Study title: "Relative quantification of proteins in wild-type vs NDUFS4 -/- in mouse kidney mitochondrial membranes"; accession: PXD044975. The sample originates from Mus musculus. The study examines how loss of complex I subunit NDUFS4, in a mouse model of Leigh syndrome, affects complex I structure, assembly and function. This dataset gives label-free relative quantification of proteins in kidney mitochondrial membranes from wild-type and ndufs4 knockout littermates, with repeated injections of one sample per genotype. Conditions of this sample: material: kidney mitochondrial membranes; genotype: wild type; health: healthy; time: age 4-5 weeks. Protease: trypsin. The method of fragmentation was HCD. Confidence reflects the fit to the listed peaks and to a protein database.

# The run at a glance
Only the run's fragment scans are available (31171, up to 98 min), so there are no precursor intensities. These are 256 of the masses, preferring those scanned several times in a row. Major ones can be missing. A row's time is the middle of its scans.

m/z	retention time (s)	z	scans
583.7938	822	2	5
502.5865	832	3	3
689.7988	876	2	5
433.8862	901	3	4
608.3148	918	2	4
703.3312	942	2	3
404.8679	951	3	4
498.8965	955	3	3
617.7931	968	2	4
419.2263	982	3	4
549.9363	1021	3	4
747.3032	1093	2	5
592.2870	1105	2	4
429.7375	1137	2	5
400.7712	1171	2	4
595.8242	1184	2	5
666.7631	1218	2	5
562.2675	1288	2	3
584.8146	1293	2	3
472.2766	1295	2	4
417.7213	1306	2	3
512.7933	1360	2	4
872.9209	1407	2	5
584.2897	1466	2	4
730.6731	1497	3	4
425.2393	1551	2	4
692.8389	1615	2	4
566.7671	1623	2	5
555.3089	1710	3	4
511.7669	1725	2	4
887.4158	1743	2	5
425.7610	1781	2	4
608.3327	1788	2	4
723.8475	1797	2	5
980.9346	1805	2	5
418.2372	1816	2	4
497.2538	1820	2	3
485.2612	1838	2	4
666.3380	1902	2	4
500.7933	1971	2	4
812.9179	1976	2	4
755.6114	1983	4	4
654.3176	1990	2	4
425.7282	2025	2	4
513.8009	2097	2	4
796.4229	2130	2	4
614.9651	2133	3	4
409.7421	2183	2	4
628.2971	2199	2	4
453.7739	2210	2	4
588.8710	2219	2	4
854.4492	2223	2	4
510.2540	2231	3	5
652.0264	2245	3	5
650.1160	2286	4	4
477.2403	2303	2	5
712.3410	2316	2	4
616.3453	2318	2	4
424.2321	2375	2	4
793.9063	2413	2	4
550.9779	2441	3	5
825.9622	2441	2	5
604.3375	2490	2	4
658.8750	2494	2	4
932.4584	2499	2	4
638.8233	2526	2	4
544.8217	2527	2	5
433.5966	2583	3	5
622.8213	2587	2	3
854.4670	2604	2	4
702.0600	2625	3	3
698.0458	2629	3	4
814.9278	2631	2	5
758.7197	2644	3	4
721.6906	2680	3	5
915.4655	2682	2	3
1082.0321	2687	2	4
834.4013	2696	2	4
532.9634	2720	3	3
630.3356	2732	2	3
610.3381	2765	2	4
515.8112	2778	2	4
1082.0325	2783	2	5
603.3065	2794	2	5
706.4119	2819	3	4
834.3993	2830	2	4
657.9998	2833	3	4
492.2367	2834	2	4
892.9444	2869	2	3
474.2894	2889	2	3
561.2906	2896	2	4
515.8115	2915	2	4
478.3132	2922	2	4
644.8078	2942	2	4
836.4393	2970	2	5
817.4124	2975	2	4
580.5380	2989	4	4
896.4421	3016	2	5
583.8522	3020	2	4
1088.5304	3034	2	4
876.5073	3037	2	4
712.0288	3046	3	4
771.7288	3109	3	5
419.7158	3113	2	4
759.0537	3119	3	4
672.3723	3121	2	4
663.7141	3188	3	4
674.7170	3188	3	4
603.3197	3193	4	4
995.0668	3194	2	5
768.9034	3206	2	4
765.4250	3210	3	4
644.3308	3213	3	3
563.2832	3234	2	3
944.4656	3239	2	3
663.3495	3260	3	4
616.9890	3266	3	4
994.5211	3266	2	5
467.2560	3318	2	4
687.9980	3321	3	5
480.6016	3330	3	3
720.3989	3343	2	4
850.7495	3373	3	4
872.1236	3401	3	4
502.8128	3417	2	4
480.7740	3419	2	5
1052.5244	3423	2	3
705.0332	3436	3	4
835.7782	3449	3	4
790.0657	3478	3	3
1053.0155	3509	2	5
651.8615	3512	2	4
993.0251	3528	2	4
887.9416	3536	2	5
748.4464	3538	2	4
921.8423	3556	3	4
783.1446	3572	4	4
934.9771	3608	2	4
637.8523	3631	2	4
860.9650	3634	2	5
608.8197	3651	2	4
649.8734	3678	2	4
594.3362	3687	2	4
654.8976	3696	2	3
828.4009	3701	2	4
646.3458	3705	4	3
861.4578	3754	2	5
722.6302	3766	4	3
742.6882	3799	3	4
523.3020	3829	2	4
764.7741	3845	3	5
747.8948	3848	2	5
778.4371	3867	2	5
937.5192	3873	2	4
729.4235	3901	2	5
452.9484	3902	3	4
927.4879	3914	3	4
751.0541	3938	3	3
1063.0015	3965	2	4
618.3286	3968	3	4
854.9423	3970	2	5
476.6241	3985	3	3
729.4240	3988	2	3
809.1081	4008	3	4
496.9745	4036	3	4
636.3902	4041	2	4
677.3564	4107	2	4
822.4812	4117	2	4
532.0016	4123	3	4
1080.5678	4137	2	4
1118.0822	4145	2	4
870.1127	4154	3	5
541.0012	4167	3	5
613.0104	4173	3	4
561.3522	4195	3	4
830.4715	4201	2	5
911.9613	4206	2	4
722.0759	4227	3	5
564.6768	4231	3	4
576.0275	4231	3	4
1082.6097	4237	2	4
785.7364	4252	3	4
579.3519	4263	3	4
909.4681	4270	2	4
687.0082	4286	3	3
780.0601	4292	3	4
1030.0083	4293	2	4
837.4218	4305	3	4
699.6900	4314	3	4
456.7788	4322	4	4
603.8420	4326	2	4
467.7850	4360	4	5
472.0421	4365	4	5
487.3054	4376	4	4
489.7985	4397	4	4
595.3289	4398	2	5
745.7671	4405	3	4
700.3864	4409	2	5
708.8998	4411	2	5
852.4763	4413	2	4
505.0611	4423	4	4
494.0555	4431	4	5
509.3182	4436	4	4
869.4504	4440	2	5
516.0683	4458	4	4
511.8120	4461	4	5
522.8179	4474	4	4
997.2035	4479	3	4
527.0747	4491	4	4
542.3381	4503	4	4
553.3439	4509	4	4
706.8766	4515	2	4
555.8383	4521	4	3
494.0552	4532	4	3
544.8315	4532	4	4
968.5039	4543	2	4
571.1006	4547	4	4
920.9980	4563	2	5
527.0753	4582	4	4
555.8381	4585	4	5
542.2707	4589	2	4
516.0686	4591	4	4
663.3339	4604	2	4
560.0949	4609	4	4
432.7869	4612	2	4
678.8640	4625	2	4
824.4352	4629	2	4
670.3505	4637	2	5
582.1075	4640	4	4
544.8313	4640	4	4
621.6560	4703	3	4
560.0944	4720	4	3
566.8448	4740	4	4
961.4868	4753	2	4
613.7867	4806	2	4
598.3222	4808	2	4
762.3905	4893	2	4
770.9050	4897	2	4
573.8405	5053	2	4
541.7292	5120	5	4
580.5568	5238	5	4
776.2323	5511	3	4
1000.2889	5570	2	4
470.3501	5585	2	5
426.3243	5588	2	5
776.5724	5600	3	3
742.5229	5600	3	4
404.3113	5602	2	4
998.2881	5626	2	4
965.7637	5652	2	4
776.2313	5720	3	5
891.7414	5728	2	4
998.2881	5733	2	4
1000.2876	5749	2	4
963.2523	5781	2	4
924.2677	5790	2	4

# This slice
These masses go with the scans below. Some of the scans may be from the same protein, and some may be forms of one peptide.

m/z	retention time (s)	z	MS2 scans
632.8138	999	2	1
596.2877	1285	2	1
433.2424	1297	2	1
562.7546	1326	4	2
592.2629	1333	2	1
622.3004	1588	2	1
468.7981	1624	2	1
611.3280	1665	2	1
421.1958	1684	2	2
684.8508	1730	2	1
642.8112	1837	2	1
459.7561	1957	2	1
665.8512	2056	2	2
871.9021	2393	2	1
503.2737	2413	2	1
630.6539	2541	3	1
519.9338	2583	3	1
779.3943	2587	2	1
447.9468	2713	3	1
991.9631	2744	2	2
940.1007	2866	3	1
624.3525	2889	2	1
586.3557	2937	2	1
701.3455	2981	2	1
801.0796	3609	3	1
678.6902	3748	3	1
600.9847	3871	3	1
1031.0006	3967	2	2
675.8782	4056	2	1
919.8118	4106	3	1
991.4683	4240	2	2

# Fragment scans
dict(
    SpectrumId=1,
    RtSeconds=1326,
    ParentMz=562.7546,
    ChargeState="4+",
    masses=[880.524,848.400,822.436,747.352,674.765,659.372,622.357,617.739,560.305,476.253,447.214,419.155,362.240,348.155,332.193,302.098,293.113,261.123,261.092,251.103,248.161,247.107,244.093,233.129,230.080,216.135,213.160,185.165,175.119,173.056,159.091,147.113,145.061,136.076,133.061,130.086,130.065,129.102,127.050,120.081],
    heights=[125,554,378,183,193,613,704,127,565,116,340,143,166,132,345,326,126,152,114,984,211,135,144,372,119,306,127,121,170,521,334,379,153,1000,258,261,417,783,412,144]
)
Peptide matches:
1. EEEHHESTWSNPYPYSKK (prob. 60%)
Protein: NADPH-dependent 3-keto-steroid reductase Hsd3b4 (Hsd3b4, Q61767), if the peptide is right
Interpreted peaks: 147.113 is y1; 362.240 is y3; 622.357 is y5; 129.102 is y1-H2O; 130.086 is y1-NH3; 617.739 is b10-H2O++; 674.765 is b11-H2O++; 348.155 is int(PYS); 476.253 is int(PYSK); 136.076 is Y immonium; 159.091 is W immonium

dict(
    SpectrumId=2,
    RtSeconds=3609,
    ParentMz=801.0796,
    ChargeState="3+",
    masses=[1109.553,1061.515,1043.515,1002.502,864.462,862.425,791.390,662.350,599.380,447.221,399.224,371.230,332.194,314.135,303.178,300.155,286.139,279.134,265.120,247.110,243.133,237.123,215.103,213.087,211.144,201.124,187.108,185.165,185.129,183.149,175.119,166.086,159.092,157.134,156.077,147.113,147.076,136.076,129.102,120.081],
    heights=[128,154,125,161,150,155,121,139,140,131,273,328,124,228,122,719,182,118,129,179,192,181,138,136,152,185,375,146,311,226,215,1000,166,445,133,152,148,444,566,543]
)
Peptide matches:
1. LADVLEQSLEELAQAESKDQGK (prob. 90%)
Protein: 2-aminomuconic semialdehyde dehydrogenase (Aldh8a1, Q8BH00)
Interpreted peaks: 147.113 is y1; 332.194 is y3; 447.221 is y4; 662.350 is y6; 791.390 is y7; 862.425 is y8; 1061.515 is y10; 185.129 is b2; 300.155 is b3; 399.224 is b4; 129.102 is y1-H2O; 187.108 is y2-NH3; 1043.515 is y10-H2O; 157.134 is a2; 371.230 is a4; 286.139 is int(ADV)

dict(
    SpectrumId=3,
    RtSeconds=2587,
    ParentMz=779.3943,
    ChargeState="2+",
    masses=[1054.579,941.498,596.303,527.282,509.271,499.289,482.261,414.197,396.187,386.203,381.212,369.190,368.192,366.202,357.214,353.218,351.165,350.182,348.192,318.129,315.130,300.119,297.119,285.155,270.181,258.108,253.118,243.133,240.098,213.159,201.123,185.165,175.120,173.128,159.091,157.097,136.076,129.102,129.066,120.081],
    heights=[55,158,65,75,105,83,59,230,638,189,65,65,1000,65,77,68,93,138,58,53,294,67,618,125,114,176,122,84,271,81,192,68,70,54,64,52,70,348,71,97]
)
Peptide matches:
1. TSEWIGTLVMQHR (prob. 90%)
Protein: NADPH-dependent 3-keto-steroid reductase Hsd3b4 (Hsd3b4, Q61767)
Interpreted peaks: 175.120 is y1; 941.498 is y8; 1054.579 is y9; 318.129 is b3; 300.119 is b3-H2O; 159.091 is W immonium

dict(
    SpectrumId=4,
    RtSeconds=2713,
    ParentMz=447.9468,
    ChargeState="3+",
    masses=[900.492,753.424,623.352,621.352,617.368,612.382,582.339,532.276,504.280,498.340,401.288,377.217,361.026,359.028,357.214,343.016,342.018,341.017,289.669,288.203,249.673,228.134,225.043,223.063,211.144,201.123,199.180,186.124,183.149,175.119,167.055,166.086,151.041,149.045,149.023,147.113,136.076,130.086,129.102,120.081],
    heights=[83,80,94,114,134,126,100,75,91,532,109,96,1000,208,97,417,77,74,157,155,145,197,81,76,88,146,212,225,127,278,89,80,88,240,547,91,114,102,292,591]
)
Peptide matches:
1. IKDIFINPLIR (prob. 99%)
Protein: Solute carrier family 22 member 22 (Slc22a22, Q8R0S9)
Interpreted peaks: 175.119 is y1; 288.203 is y2; 401.288 is y3; 498.340 is y4; 249.673 is y4++; 612.382 is y5; 357.214 is b3; 617.368 is b5; 504.280 is int(KDIF); 120.081 is F immonium

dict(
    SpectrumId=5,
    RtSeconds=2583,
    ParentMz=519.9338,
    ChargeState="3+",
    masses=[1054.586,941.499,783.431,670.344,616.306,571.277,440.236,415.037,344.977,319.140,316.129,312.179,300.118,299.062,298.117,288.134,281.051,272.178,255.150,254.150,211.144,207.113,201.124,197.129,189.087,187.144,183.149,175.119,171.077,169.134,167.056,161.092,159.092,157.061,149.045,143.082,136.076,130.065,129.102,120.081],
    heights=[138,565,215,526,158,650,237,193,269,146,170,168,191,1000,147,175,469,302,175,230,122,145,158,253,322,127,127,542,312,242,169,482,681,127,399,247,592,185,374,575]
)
Same neutral mass as scan 3, at another charge and at about the same time. The peaks in common include scan 3's y1, y8 and y9.
Peptide matches:
1. TSEWIGTLVMQHR (prob. 99%)
Protein: NADPH-dependent 3-keto-steroid reductase Hsd3b4 (Hsd3b4, Q61767)
Interpreted peaks: 175.119 is y1; 312.179 is y2; 440.236 is y3; 571.277 is y4; 670.344 is y5; 783.431 is y6; 941.499 is y8; 1054.586 is y9; 189.087 is b2; 171.077 is b2-H2O; 300.118 is b3-H2O; 161.092 is a2; 288.134 is int(EW-CO); 298.117 is int(EW-H2O); 316.129 is int(EW); 159.092 is W immonium

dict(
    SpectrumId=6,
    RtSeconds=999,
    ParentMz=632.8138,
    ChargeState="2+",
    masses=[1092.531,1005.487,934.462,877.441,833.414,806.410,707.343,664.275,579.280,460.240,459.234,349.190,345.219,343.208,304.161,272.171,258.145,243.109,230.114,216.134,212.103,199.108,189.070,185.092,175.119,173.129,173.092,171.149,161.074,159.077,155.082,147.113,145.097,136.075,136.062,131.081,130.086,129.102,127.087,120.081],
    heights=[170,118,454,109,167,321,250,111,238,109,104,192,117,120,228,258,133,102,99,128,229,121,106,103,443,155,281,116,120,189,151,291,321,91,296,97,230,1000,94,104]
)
Peptide matches:
1. ATGTGAVQTEAMK (prob. 99%)
Protein: Caprin-1 (Caprin1, Q60865)
Interpreted peaks: 147.113 is y1; 349.190 is y3; 579.280 is y5; 707.343 is y6; 806.410 is y7; 877.441 is y8; 934.462 is y9; 1092.531 is y11; 173.092 is b2; 230.114 is b3; 129.102 is y1-H2O; 130.086 is y1-NH3; 155.082 is b2-H2O; 212.103 is b3-H2O; 145.097 is a2; 131.081 is int(TG-CO); 159.077 is int(TG)

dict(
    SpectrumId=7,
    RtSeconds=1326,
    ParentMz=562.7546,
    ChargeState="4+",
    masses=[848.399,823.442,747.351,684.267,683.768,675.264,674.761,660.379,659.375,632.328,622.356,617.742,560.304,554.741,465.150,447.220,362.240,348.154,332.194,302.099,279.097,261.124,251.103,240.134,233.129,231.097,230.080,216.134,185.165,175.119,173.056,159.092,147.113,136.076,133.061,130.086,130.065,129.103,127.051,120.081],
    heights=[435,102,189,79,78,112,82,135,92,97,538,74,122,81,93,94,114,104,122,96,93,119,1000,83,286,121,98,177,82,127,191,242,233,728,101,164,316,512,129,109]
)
Peptide matches:
1. EEEHHESTWSNPYPYSKK (prob. 60%)
Protein: NADPH-dependent 3-keto-steroid reductase Hsd3b4 (Hsd3b4, Q61767), if the peptide is right
Interpreted peaks: 147.113 is y1; 362.240 is y3; 622.356 is y5; 683.768 is b11++; 129.103 is y1-H2O; 130.086 is y1-NH3; 617.742 is b10-H2O++; 674.761 is b11-H2O++; 675.264 is b11-NH3++; 231.097 is a2; 348.154 is int(PYS); 136.076 is Y immonium; 159.092 is W immonium; 684.267 is b11++ isotope

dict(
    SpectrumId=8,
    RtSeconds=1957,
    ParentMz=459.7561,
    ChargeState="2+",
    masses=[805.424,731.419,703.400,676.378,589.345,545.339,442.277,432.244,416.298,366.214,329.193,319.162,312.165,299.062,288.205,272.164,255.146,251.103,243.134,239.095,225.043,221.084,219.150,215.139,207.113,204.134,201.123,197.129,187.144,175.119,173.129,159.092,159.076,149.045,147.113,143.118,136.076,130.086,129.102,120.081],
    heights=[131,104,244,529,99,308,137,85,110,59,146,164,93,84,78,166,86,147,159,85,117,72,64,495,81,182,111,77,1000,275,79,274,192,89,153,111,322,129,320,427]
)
Peptide matches:
1. LESFLGPR (prob. 99%)
Protein: Phosphatidylserine decarboxylase proenzyme, mitochondrial (Pisd, Q8BSF4)
Interpreted peaks: 175.119 is y1; 329.193 is y3; 442.277 is y4; 589.345 is y5; 676.378 is y6; 805.424 is y7; 243.134 is b2; 255.146 is y2-NH3; 312.165 is y3-NH3; 215.139 is a2; 120.081 is F immonium

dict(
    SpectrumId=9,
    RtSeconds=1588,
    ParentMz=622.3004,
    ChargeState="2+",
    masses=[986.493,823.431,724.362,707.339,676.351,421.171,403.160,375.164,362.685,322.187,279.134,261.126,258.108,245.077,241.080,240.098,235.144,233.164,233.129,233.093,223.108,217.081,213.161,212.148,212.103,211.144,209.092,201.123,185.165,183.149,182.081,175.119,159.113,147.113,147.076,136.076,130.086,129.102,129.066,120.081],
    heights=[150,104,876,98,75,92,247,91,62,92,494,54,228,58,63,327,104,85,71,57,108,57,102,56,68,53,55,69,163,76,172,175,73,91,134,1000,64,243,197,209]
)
Peptide matches:
1. EQYVPYSTTR (prob. 80%)
Protein: NADH dehydrogenase [ubiquinone] 1 alpha subcomplex subunit 12 (Ndufa12, Q7TMF3), if the peptide is right
Interpreted peaks: 175.119 is y1; 724.362 is y6; 362.685 is y6++; 823.431 is y7; 986.493 is y8; 258.108 is b2; 421.171 is b3; 707.339 is y6-NH3; 240.098 is b2-H2O; 241.080 is b2-NH3; 403.160 is b3-H2O; 136.076 is Y immonium

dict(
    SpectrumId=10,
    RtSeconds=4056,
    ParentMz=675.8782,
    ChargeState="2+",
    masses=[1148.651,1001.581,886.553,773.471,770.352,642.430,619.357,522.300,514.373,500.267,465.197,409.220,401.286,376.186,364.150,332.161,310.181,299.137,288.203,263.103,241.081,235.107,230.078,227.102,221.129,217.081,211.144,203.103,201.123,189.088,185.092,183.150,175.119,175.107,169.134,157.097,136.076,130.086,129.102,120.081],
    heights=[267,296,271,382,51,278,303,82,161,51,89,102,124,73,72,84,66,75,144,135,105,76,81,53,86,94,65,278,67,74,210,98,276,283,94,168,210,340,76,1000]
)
Peptide matches:
1. TTFDLMQILLR (prob. 99%)
Protein: Mitochondrial coenzyme A transporter SLC25A42 (Slc25a42, Q8R0Y8)
Interpreted peaks: 175.119 is y1; 288.203 is y2; 401.286 is y3; 514.373 is y4; 642.430 is y5; 773.471 is y6; 886.553 is y7; 1001.581 is y8; 1148.651 is y9; 203.103 is b2; 465.197 is b4; 185.092 is b2-H2O; 332.161 is b3-H2O; 175.107 is a2; 235.107 is int(FD-CO); 263.103 is int(FD); 364.150 is int(TFD); 376.186 is int(FDL); 120.081 is F immonium

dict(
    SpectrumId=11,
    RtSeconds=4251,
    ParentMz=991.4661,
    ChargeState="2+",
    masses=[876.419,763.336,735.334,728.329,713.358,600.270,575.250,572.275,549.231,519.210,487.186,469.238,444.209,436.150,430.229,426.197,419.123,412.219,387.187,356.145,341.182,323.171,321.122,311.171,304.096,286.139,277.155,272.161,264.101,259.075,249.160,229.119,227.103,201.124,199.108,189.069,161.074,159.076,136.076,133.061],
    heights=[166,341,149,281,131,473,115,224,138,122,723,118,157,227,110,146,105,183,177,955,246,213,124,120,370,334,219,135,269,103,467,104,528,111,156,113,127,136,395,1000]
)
Peptide matches:
1. IYPEEMIQTGISAIDGMN (prob. 90%)
Protein: V-type proton ATPase subunit B, brain isoform (Atp6v1b2, P62814)
Interpreted peaks: 133.061 is y1; 264.101 is y2; 321.122 is y3; 436.150 is y4; 549.231 is y5; 277.155 is b2; 763.336 is b6; 876.419 is b7; 304.096 is y3-NH3; 419.123 is y4-NH3; 249.160 is a2; 735.334 is a6; 272.161 is int(TGI); 286.139 is int(IDG); 356.145 is int(PEE); 387.187 is int(SAID); 487.186 is int(PEEM); 519.210 is int(YPEE); 600.270 is int(PEEMI); 728.329 is int(PEEMIQ); 136.076 is Y immonium

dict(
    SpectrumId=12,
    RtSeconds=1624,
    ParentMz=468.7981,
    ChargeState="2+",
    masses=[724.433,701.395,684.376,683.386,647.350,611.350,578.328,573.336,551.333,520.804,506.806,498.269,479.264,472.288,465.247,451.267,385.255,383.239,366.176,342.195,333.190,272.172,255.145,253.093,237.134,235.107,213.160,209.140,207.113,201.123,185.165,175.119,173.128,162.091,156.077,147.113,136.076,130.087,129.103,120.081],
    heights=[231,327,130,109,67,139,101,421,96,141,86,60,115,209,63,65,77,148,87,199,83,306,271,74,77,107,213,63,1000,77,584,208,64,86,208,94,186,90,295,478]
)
Peptide matches:
1. LVILDHVK (prob. 99%)
Protein: V-type proton ATPase subunit B, brain isoform (Atp6v1b2, P62814)
Interpreted peaks: 147.113 is y1; 383.239 is y3; 498.269 is y4; 611.350 is y5; 724.433 is y6; 213.160 is b2; 129.103 is y1-H2O; 130.087 is y1-NH3; 185.165 is a2; 366.176 is int(LDH); 465.247 is int(LDHV); 479.264 is int(ILDH)

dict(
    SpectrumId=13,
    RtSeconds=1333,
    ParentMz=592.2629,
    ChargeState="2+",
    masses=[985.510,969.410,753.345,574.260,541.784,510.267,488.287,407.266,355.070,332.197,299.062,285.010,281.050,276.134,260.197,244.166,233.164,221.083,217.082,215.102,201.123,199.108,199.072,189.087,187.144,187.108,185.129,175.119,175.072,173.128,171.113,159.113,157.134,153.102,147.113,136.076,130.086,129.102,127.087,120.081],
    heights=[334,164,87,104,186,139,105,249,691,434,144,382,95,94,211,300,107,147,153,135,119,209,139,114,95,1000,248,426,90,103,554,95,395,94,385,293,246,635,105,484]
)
Peptide matches:
1. DVTDEDSFQK (prob. 40%)
Protein: Ras-related protein Rab-21 (Rab21, P35282), if the peptide is right
Interpreted peaks: 147.113 is y1; 753.345 is y6; 969.410 is y8; 215.102 is b2; 129.102 is y1-H2O; 130.086 is y1-NH3; 187.108 is a2; 120.081 is F immonium

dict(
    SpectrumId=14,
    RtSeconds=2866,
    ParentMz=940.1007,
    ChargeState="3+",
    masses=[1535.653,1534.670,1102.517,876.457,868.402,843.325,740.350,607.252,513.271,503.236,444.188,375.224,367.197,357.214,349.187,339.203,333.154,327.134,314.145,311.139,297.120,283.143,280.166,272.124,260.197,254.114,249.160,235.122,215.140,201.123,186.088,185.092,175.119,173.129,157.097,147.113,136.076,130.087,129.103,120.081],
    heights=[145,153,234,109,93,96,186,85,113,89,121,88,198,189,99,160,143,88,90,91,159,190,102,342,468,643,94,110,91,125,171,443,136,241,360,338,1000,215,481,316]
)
Peptide matches:
1. SPSIQGQFYYITDDTPHQSYDDLK (prob. 90%)
Protein: NADPH-dependent 3-keto-steroid reductase Hsd3b4 (Hsd3b4, Q61767)
Interpreted peaks: 147.113 is y1; 260.197 is y2; 375.224 is y3; 740.350 is y6; 868.402 is y7; 503.236 is y8++; 1102.517 is y9; 1534.670 is y13; 185.092 is b2; 272.124 is b3; 513.271 is b5; 129.103 is y1-H2O; 130.087 is y1-NH3; 357.214 is y3-H2O; 254.114 is b3-H2O; 367.197 is b4-H2O; 157.097 is a2; 173.129 is int(SI-CO); 186.088 is int(QG); 201.123 is int(SI); 215.140 is int(IT); 283.143 is int(FY-CO); 311.139 is int(FY); 314.145 is int(QGQ); 327.134 is int(YY); 333.154 is int(GQF); 120.081 is F immonium; 136.076 is Y immonium

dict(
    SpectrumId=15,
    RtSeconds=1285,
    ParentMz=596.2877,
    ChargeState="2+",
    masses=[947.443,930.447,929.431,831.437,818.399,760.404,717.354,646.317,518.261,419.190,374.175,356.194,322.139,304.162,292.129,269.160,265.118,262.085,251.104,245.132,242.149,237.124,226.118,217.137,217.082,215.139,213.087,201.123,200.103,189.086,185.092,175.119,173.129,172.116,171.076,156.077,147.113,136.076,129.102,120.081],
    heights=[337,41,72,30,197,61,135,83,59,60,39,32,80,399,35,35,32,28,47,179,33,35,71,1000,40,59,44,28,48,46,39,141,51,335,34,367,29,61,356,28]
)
Peptide matches:
1. MIETAQVDER (prob. 99%)
Protein: Ras-related protein Rab-21 (Rab21, P35282)
Interpreted peaks: 175.119 is y1; 304.162 is y2; 419.190 is y3; 518.261 is y4; 646.317 is y5; 717.354 is y6; 818.399 is y7; 947.443 is y8; 245.132 is b2; 374.175 is b3; 929.431 is y8-H2O; 217.137 is a2; 200.103 is int(AQ)

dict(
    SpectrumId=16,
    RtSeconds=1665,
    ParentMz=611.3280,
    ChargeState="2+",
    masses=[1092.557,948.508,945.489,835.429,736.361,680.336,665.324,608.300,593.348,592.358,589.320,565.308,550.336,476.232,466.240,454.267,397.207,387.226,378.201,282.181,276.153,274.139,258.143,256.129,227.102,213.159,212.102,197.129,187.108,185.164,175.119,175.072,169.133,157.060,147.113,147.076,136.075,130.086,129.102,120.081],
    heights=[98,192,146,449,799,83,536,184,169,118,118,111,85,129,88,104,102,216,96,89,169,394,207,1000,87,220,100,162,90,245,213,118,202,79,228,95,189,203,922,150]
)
Peptide matches:
1. SSVLVAGPNSYK (prob. 99%)
Protein: NADPH-dependent 3-keto-steroid reductase Hsd3b4 (Hsd3b4, Q61767) (or a close relative)
Interpreted peaks: 147.113 is y1; 397.207 is y3; 608.300 is y5; 665.324 is y6; 736.361 is y7; 835.429 is y8; 948.508 is y9; 175.072 is b2; 274.139 is b3; 387.226 is b4; 129.102 is y1-H2O; 130.086 is y1-NH3; 157.060 is b2-H2O; 256.129 is b3-H2O; 147.076 is a2; 185.164 is int(VL-CO); 187.108 is int(SV); 212.102 is int(PN); 213.159 is int(VL); 136.075 is Y immonium

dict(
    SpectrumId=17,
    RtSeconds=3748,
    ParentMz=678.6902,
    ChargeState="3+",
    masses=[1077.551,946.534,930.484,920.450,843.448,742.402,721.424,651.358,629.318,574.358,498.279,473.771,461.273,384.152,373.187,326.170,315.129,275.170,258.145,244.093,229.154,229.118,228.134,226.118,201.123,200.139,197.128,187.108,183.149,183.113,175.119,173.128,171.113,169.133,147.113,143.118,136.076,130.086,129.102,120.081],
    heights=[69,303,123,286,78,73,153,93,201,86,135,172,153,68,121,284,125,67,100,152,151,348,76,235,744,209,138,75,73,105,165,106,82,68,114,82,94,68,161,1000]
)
Peptide matches:
1. DLIDVNEAFAPQFLSVQK (prob. 90%)
Protein: 3-ketoacyl-CoA thiolase, mitochondrial (Acaa2, Q8BWT1)
Interpreted peaks: 147.113 is y1; 275.170 is y2; 461.273 is y4; 574.358 is y5; 721.424 is y6; 946.534 is y8; 473.771 is y8++; 229.118 is b2; 129.102 is y1-H2O; 130.086 is y1-NH3; 258.145 is y2-NH3; 201.123 is a2; 187.108 is int(SV); 200.139 is int(VQ-CO); 226.118 is int(PQ); 228.134 is int(VQ); 244.093 is int(NE); 315.129 is int(NEA); 373.187 is int(PQF); 120.081 is F immonium

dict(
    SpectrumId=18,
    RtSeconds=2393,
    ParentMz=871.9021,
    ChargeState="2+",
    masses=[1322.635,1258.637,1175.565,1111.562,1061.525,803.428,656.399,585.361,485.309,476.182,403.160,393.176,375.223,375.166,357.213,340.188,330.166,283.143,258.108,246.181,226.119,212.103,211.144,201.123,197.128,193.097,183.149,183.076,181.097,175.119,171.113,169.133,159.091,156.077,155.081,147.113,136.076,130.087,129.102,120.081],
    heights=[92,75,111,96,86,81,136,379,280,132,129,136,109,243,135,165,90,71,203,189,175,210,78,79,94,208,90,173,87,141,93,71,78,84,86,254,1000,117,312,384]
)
Peptide matches:
1. EAGYFNEEM[Oxidation]APIEVK (prob. 99%)
Protein: 3-ketoacyl-CoA thiolase, mitochondrial (Acaa2, Q8BWT1)
Interpreted peaks: 147.113 is y1; 246.181 is y2; 375.223 is y3; 585.361 is y5; 656.399 is y6; 803.428 is y7; 1061.525 is y9; 1175.565 is y10; 1322.635 is y11; 258.108 is b3; 129.102 is y1-H2O; 130.087 is y1-NH3; 357.213 is y3-H2O; 1111.562 is y10-CH4SO; 1258.637 is y11-CH4SO; 183.076 is b2-H2O; 403.160 is b4-H2O; 183.149 is int(PI-CO); 211.144 is int(PI); 340.188 is int(PIE); 120.081 is F immonium; 136.076 is Y immonium

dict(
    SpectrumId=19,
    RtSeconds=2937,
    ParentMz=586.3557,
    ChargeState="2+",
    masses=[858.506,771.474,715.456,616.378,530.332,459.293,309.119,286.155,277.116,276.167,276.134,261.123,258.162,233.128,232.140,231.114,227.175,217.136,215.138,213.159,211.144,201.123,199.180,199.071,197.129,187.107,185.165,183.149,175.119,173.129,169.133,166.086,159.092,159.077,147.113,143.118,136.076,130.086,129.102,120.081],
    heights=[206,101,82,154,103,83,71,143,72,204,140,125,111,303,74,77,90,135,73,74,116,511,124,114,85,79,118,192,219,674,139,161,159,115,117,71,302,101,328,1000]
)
Peptide matches:
1. SLLSGALAGALAK (prob. 99%)
Protein: Mitochondrial coenzyme A transporter SLC25A42 (Slc25a42, Q8R0Y8)
Interpreted peaks: 147.113 is y1; 459.293 is y5; 530.332 is y6; 771.474 is y9; 858.506 is y10; 201.123 is b2; 129.102 is y1-H2O; 130.086 is y1-NH3; 173.129 is a2

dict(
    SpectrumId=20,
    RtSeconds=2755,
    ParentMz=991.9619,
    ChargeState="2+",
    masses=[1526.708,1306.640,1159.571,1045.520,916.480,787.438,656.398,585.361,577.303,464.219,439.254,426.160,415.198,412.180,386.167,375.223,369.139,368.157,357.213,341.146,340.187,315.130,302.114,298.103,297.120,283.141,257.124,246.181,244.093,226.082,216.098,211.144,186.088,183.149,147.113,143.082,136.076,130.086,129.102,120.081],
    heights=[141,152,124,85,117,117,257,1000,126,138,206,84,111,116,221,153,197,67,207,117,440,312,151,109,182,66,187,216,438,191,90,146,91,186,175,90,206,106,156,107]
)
Compared with scan 18, this peptide measures about 240.12 Da heavier. Recurring here: that scan's y1, y2, y3, y5 and y6.
Peptide matches:
1. AANEAGYFNEEMAPIEVK (prob. 99%)
Protein: 3-ketoacyl-CoA thiolase, mitochondrial (Acaa2, Q8BWT1)
Interpreted peaks: 147.113 is y1; 246.181 is y2; 375.223 is y3; 585.361 is y5; 656.398 is y6; 787.438 is y7; 916.480 is y8; 1045.520 is y9; 1159.571 is y10; 1306.640 is y11; 1526.708 is y13; 143.082 is b2; 257.124 is b3; 386.167 is b4; 129.102 is y1-H2O; 130.086 is y1-NH3; 357.213 is y3-H2O; 368.157 is b4-H2O; 369.139 is b4-NH3; 183.149 is int(PI-CO); 186.088 is int(AN); 211.144 is int(PI); 216.098 is int(NE-CO); 226.082 is int(NE-H2O); 244.093 is int(NE); 297.120 is int(ANE-H2O); 315.130 is int(ANE); 340.187 is int(PIE); 439.254 is int(PIEV); 120.081 is F immonium; 136.076 is Y immonium

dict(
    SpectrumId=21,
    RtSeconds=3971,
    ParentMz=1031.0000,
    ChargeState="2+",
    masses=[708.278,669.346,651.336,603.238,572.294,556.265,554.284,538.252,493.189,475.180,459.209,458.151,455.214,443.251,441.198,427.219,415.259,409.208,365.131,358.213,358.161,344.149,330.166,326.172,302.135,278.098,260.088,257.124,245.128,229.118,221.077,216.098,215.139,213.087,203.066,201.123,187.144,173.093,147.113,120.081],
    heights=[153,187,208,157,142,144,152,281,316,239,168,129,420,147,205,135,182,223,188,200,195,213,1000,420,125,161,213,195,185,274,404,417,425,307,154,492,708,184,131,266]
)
Peptide matches:
1. TIDIEPDIETLLSQQSGN[Deamidated]S (prob. 95%)
Protein: Glutathione peroxidase 1 (Gpx1, P11352)
Interpreted peaks: 221.077 is y2; 278.098 is y3; 365.131 is y4; 493.189 is y5; 708.278 is y7; 215.139 is b2; 330.166 is b3; 443.251 is b4; 572.294 is b5; 669.346 is b6; 203.066 is y2-H2O; 260.088 is y3-H2O; 475.180 is y5-H2O; 603.238 is y6-H2O; 554.284 is b5-H2O; 651.336 is b6-H2O; 187.144 is a2; 201.123 is int(LS); 213.087 is int(PD); 216.098 is int(SQ); 229.118 is int(ID); 257.124 is int(QQ); 326.172 is int(PDI); 358.161 is int(DIE); 455.214 is int(DIEP); 459.209 is int(DIET); 556.265 is int(PDIET)

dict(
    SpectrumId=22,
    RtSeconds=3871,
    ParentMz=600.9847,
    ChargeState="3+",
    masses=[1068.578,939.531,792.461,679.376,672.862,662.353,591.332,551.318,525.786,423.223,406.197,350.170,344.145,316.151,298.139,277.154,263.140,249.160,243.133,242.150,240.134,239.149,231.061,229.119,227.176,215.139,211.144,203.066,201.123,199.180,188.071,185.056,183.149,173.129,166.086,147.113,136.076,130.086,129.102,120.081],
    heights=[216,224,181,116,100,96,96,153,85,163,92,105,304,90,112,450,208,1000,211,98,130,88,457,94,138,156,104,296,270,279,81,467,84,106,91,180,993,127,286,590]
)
Peptide matches:
1. DDLLYLEFLQKFEK (prob. 99%)
Protein: V-type proton ATPase subunit B, brain isoform (Atp6v1b2, P62814)
Interpreted peaks: 147.113 is y1; 423.223 is y3; 551.318 is y4; 679.376 is y5; 792.461 is y6; 939.531 is y7; 1068.578 is y8; 591.332 is y9++; 672.862 is y10++; 231.061 is b2; 344.145 is b3; 129.102 is y1-H2O; 130.086 is y1-NH3; 406.197 is y3-NH3; 662.353 is y5-NH3; 525.786 is y8-H2O++; 203.066 is a2; 316.151 is a3; 199.180 is int(LL-CO); 201.123 is int(DL-CO); 215.139 is int(LE-CO); 227.176 is int(LL); 229.119 is int(DL); 242.150 is int(LQ); 243.133 is int(LE); 249.160 is int(LY-CO); 277.154 is int(LY); 120.081 is F immonium; 136.076 is Y immonium

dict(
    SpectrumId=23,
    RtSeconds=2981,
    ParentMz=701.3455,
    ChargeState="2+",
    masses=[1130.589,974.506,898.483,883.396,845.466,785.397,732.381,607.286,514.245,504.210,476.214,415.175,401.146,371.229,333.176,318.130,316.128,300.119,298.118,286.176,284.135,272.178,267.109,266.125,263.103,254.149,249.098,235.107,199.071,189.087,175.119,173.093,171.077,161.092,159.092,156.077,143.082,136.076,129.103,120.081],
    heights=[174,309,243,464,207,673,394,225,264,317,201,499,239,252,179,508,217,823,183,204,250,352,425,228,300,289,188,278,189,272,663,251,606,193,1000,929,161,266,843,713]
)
Compared with scan 3, this peptide measures about 156.10 Da lighter. Shared peaks include that scan's b3. Moved by the same mass: scan 3's y8 to 785.397 (y7 here), y9 to 898.483 (y8 here).
Peptide matches:
1. TSEWIGTLVMQH (prob. 99%)
Protein: NADPH-dependent 3-keto-steroid reductase Hsd3b4 (Hsd3b4, Q61767)
Interpreted peaks: 156.077 is y1; 284.135 is y2; 415.175 is y3; 514.245 is y4; 785.397 is y7; 898.483 is y8; 189.087 is b2; 318.130 is b3; 504.210 is b4; 266.125 is y2-H2O; 267.109 is y2-NH3; 171.077 is b2-H2O; 300.119 is b3-H2O; 161.092 is a2; 476.214 is a4; 298.118 is int(EW-H2O); 316.128 is int(EW); 371.229 is int(GTLV); 159.092 is W immonium

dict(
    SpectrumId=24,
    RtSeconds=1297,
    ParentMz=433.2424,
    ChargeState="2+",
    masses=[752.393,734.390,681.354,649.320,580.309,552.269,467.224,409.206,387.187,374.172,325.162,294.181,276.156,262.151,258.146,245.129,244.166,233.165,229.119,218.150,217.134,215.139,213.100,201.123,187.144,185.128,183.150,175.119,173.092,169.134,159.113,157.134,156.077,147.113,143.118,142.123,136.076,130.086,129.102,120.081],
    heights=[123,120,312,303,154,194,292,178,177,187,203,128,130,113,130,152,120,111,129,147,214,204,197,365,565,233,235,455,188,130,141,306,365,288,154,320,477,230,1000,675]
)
Peptide matches:
1. LATIYER (prob. 99%)
Protein: V-type proton ATPase subunit B, brain isoform (Atp6v1b2, P62814) (or a close relative)
Interpreted peaks: 175.119 is y1; 467.224 is y3; 580.309 is y4; 681.354 is y5; 752.393 is y6; 185.128 is b2; 157.134 is a2; 136.076 is Y immonium

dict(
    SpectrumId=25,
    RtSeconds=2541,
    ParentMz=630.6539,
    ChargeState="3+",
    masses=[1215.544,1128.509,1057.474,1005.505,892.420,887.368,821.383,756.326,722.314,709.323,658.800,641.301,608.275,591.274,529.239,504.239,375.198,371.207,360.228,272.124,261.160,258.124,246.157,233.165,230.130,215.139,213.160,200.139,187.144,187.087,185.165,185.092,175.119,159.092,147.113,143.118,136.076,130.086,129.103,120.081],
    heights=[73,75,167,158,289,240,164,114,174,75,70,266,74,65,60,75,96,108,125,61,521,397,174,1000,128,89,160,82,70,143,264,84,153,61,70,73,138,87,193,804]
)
Peptide matches:
1. FIVLTTSAGIMDHEEAR (prob. 99%)
Protein: Small ribosomal subunit protein uS8 (Rps15a, P62245)
Interpreted peaks: 175.119 is y1; 246.157 is y2; 375.198 is y3; 504.239 is y4; 641.301 is y5; 756.326 is y6; 887.368 is y7; 1057.474 is y9; 529.239 is y9++; 1128.509 is y10; 1215.544 is y11; 608.275 is y11++; 658.800 is y12++; 709.323 is y13++; 261.160 is b2; 360.228 is b3; 233.165 is a2; 185.165 is int(IV-CO); 187.144 is int(LT-CO); 213.160 is int(IV); 215.139 is int(LT); 120.081 is F immonium

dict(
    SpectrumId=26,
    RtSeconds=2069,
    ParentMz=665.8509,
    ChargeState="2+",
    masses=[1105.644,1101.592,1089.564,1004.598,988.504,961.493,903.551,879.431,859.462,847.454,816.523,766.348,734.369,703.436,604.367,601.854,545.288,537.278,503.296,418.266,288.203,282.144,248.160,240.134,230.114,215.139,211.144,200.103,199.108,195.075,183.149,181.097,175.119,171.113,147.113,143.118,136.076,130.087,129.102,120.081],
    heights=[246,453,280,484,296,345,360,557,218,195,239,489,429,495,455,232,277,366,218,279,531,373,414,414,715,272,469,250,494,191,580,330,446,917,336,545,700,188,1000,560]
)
Peptide matches:
1. GIAQNLTTEDLR (prob. 99%)
Protein: Solute carrier family 22 member 22 (Slc22a22, Q8R0S9)
Interpreted peaks: 175.119 is y1; 288.203 is y2; 734.369 is y6; 847.454 is y7; 961.493 is y8; 1089.564 is y9; 545.288 is y9++; 171.113 is b2; 143.118 is a2
Likely co-fragmented peptide: GAPTTSLVSVAVTK (2+, m/z 665.88): 147.113 is y1; 248.160 is y2; 418.266 is y4; 604.367 is y6; 703.436 is y7; 816.523 is y8; 903.551 is y9; 1004.598 is y10; 1105.644 is y11

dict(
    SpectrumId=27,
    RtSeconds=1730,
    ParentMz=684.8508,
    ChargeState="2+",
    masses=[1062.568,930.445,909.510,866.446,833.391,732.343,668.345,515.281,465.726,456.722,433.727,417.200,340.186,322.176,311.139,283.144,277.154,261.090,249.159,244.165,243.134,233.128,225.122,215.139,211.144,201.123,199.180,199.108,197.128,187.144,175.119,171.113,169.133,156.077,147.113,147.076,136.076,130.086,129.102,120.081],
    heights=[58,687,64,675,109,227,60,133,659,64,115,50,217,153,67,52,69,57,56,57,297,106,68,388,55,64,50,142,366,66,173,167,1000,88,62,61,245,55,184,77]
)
Peptide matches:
1. ELPVPTGGPM[Oxidation]AGAR (prob. 90%)
Protein: V-type proton ATPase subunit B, brain isoform (Atp6v1b2, P62814)
Interpreted peaks: 175.119 is y1; 732.343 is y8; 833.391 is y9; 417.200 is y9++; 930.445 is y10; 465.726 is y10++; 243.134 is b2; 340.186 is b3; 668.345 is y8-CH4SO; 866.446 is y10-CH4SO; 433.727 is y10-CH4SO++; 456.722 is y10-H2O++; 1062.568 is y12-CH4SO; 225.122 is b2-H2O; 322.176 is b3-H2O; 215.139 is a2; 169.133 is int(PV-CO); 171.113 is int(PT-CO); 197.128 is int(PV); 199.108 is int(PT); 211.144 is int(LP)

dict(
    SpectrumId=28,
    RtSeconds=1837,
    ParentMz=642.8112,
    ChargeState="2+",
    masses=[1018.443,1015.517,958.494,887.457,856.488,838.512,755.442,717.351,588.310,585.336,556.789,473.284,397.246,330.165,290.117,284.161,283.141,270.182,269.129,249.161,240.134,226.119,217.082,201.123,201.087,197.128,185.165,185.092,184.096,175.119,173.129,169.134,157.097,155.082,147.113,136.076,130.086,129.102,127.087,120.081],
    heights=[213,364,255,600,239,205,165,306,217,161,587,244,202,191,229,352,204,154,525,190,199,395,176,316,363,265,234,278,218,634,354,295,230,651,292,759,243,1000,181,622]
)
Peptide matches:
1. GDPGAGLEDNLAR (prob. 99%)
Protein: Mannosyl-oligosaccharide 1,2-alpha-mannosidase IA (Man1a1, P45700)
Interpreted peaks: 175.119 is y1; 473.284 is y4; 588.310 is y5; 717.351 is y6; 887.457 is y8; 958.494 is y9; 1015.517 is y10; 556.789 is y11++; 226.119 is int(PGA); 283.141 is int(PGAG)

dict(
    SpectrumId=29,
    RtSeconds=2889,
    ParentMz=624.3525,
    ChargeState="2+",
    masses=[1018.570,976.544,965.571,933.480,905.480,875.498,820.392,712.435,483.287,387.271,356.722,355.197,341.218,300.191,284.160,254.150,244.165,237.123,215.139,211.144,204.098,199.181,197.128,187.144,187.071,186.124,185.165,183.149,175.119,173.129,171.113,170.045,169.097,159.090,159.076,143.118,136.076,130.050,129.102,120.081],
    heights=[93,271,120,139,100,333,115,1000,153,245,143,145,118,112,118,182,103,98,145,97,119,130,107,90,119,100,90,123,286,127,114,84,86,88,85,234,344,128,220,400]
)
Peptide matches:
1. ASLTYPLDLVR (prob. 99%)
Protein: Mitochondrial coenzyme A transporter SLC25A42 (Slc25a42, Q8R0Y8)
Interpreted peaks: 175.119 is y1; 387.271 is y3; 712.435 is y6; 356.722 is y6++; 875.498 is y7; 976.544 is y8; 159.076 is b2; 254.150 is b3-H2O; 355.197 is b4-H2O; 244.165 is a3; 183.149 is int(PL-CO); 187.144 is int(LT-CO); 197.128 is int(LT-H2O); 211.144 is int(PL); 215.139 is int(LT); 136.076 is Y immonium

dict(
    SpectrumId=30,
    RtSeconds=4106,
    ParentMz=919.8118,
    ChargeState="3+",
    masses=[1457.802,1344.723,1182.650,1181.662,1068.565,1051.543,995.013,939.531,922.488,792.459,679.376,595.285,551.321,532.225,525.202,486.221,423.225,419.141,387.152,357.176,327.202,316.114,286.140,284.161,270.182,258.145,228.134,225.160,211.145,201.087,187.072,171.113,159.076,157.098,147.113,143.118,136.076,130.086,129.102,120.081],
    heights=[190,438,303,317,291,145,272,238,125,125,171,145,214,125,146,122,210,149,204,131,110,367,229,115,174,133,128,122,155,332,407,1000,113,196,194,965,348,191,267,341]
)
Compared with scan 22, the neutral mass is about 956.48 Da heavier. Shared peaks include scan 22's y1, y3, y4, y5, y6, y7 and y8.
Peptide matches:
1. AVVGEEALTSDDLLYLEFLQKFEK (prob. 99%)
Protein: V-type proton ATPase subunit B, brain isoform (Atp6v1b2, P62814)
Interpreted peaks: 147.113 is y1; 423.225 is y3; 551.321 is y4; 679.376 is y5; 792.459 is y6; 939.531 is y7; 1068.565 is y8; 1181.662 is y9; 1344.723 is y10; 1457.802 is y11; 995.013 is y16++; 171.113 is b2; 270.182 is b3; 327.202 is b4; 129.102 is y1-H2O; 130.086 is y1-NH3; 258.145 is y2-H2O; 143.118 is a2; 157.098 is int(VG); 159.076 is int(GE-CO); 187.072 is int(GE); 201.087 is int(EA); 286.140 is int(VGE); 316.114 is int(GEE); 387.152 is int(GEEA); 419.141 is int(TSDD); 120.081 is F immonium; 136.076 is Y immonium

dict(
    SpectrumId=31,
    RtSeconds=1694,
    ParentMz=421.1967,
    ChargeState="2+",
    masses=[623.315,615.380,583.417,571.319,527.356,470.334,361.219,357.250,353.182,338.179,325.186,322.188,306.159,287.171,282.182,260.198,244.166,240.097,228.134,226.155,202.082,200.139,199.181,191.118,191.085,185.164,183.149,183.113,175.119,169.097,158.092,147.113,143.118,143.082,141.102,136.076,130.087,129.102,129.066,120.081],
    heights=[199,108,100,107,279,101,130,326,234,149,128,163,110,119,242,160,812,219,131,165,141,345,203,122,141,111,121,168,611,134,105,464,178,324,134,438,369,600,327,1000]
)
Peptide matches:
1. SMFDVSR (prob. 40%)
Protein: Heat shock protein 75 kDa, mitochondrial (Trap1, Q9CQN1), if the peptide is right
Interpreted peaks: 175.119 is y1; 361.219 is y3; 623.315 is y5; 158.092 is y1-NH3; 191.085 is a2; 120.081 is F immonium

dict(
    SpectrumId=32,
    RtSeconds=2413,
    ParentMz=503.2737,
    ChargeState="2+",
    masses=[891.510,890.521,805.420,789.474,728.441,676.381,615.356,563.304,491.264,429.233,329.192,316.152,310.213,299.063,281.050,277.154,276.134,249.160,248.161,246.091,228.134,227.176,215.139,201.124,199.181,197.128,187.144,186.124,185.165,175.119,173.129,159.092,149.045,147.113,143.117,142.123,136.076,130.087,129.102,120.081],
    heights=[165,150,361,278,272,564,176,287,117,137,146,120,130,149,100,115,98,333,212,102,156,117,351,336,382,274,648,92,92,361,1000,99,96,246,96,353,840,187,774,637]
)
Compared with scan 8, the neutral mass is about 87.04 Da heavier. The peaks in common include that scan's y1, y3, y6 and y7.
Peptide matches:
1. SLESFLGPR (prob. 95%)
Protein: Phosphatidylserine decarboxylase proenzyme, mitochondrial (Pisd, Q8BSF4)
Interpreted peaks: 175.119 is y1; 329.192 is y3; 676.381 is y6; 805.420 is y7; 201.124 is b2; 173.129 is a2; 120.081 is F immonium

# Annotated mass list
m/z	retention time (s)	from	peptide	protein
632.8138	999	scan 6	ATGTGAVQTEAMK	Caprin1
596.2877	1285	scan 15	MIETAQVDER	Rab21
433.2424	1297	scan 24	LATIYER	Atp6v1b2 (or a close relative)
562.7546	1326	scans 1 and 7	EEEHHESTWSNPYPYSKK (uncertain)	Hsd3b4, if the peptide is right
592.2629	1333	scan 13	DVTDEDSFQK (only a guess)	Rab21, if the peptide is right
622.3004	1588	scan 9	EQYVPYSTTR (uncertain)	Ndufa12, if the peptide is right
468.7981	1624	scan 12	LVILDHVK	Atp6v1b2
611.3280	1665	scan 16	SSVLVAGPNSYK	Hsd3b4 (or a close relative)
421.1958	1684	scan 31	SMFDVSR (only a guess)	Trap1, if the peptide is right
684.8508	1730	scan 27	ELPVPTGGPM[Oxidation]AGAR	Atp6v1b2
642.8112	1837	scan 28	GDPGAGLEDNLAR	Man1a1
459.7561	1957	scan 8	LESFLGPR	Pisd
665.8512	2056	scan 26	GIAQNLTTEDLR	Slc22a22
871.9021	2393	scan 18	EAGYFNEEM[Oxidation]APIEVK	Acaa2
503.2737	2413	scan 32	SLESFLGPR	Pisd
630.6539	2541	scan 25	FIVLTTSAGIMDHEEAR	Rps15a
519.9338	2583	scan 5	TSEWIGTLVMQHR	Hsd3b4
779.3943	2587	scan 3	TSEWIGTLVMQHR	Hsd3b4
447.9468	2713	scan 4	IKDIFINPLIR	Slc22a22
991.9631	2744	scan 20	AANEAGYFNEEMAPIEVK	Acaa2
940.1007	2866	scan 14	SPSIQGQFYYITDDTPHQSYDDLK	Hsd3b4
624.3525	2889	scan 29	ASLTYPLDLVR	Slc25a42
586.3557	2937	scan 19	SLLSGALAGALAK	Slc25a42
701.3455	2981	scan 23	TSEWIGTLVMQH	Hsd3b4
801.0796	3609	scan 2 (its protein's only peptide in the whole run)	LADVLEQSLEELAQAESKDQGK	Aldh8a1 (rests on one peptide)
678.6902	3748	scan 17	DLIDVNEAFAPQFLSVQK	Acaa2
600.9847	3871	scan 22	DDLLYLEFLQKFEK	Atp6v1b2
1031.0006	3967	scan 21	TIDIEPDIETLLSQQSGN[Deamidated]S	Gpx1
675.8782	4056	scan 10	TTFDLMQILLR	Slc25a42
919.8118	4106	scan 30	AVVGEEALTSDDLLYLEFLQKFEK	Atp6v1b2
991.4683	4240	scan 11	IYPEEMIQTGISAIDGMN	Atp6v1b2

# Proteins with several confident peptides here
- Scans 3, 5, 14, 16 and 23: 4 peptides of NADPH-dependent 3-keto-steroid reductase Hsd3b4 (Hsd3b4, Q61767). These scans cover residues 124-135, 246-269 and 353-365 of its 373 residues. 1 of the peptides could also come from a close relative. Scans 1 and 7 may belong here too.
- Scans 4 and 26: 2 peptides of Solute carrier family 22 member 22 (Slc22a22, Q8R0S9). These scans cover residues 309-320 and 336-346 of its 554 residues.
- Scans 8 and 32: 2 peptides of Phosphatidylserine decarboxylase proenzyme, mitochondrial (Pisd, Q8BSF4). These scans cover residues 211-219 of its 406 residues.
- Scans 10, 19 and 29: 3 peptides of Mitochondrial coenzyme A transporter SLC25A42 (Slc25a42, Q8R0Y8). These scans cover residues 36-48, 146-156 and 304-314 of its 318 residues.
- Scans 11, 12, 22, 24, 27 and 30: 6 peptides of V-type proton ATPase subunit B, brain isoform (Atp6v1b2, P62814). These scans cover residues 16-29, 57-64, 164-181, 331-337 and 437-460 of its 511 residues. 1 of the peptides could also come from a close relative.
- Scans 17, 18 and 20: 3 peptides of 3-ketoacyl-CoA thiolase, mitochondrial (Acaa2, Q8BWT1). These scans cover residues 192-209 and 315-332 of its 397 residues.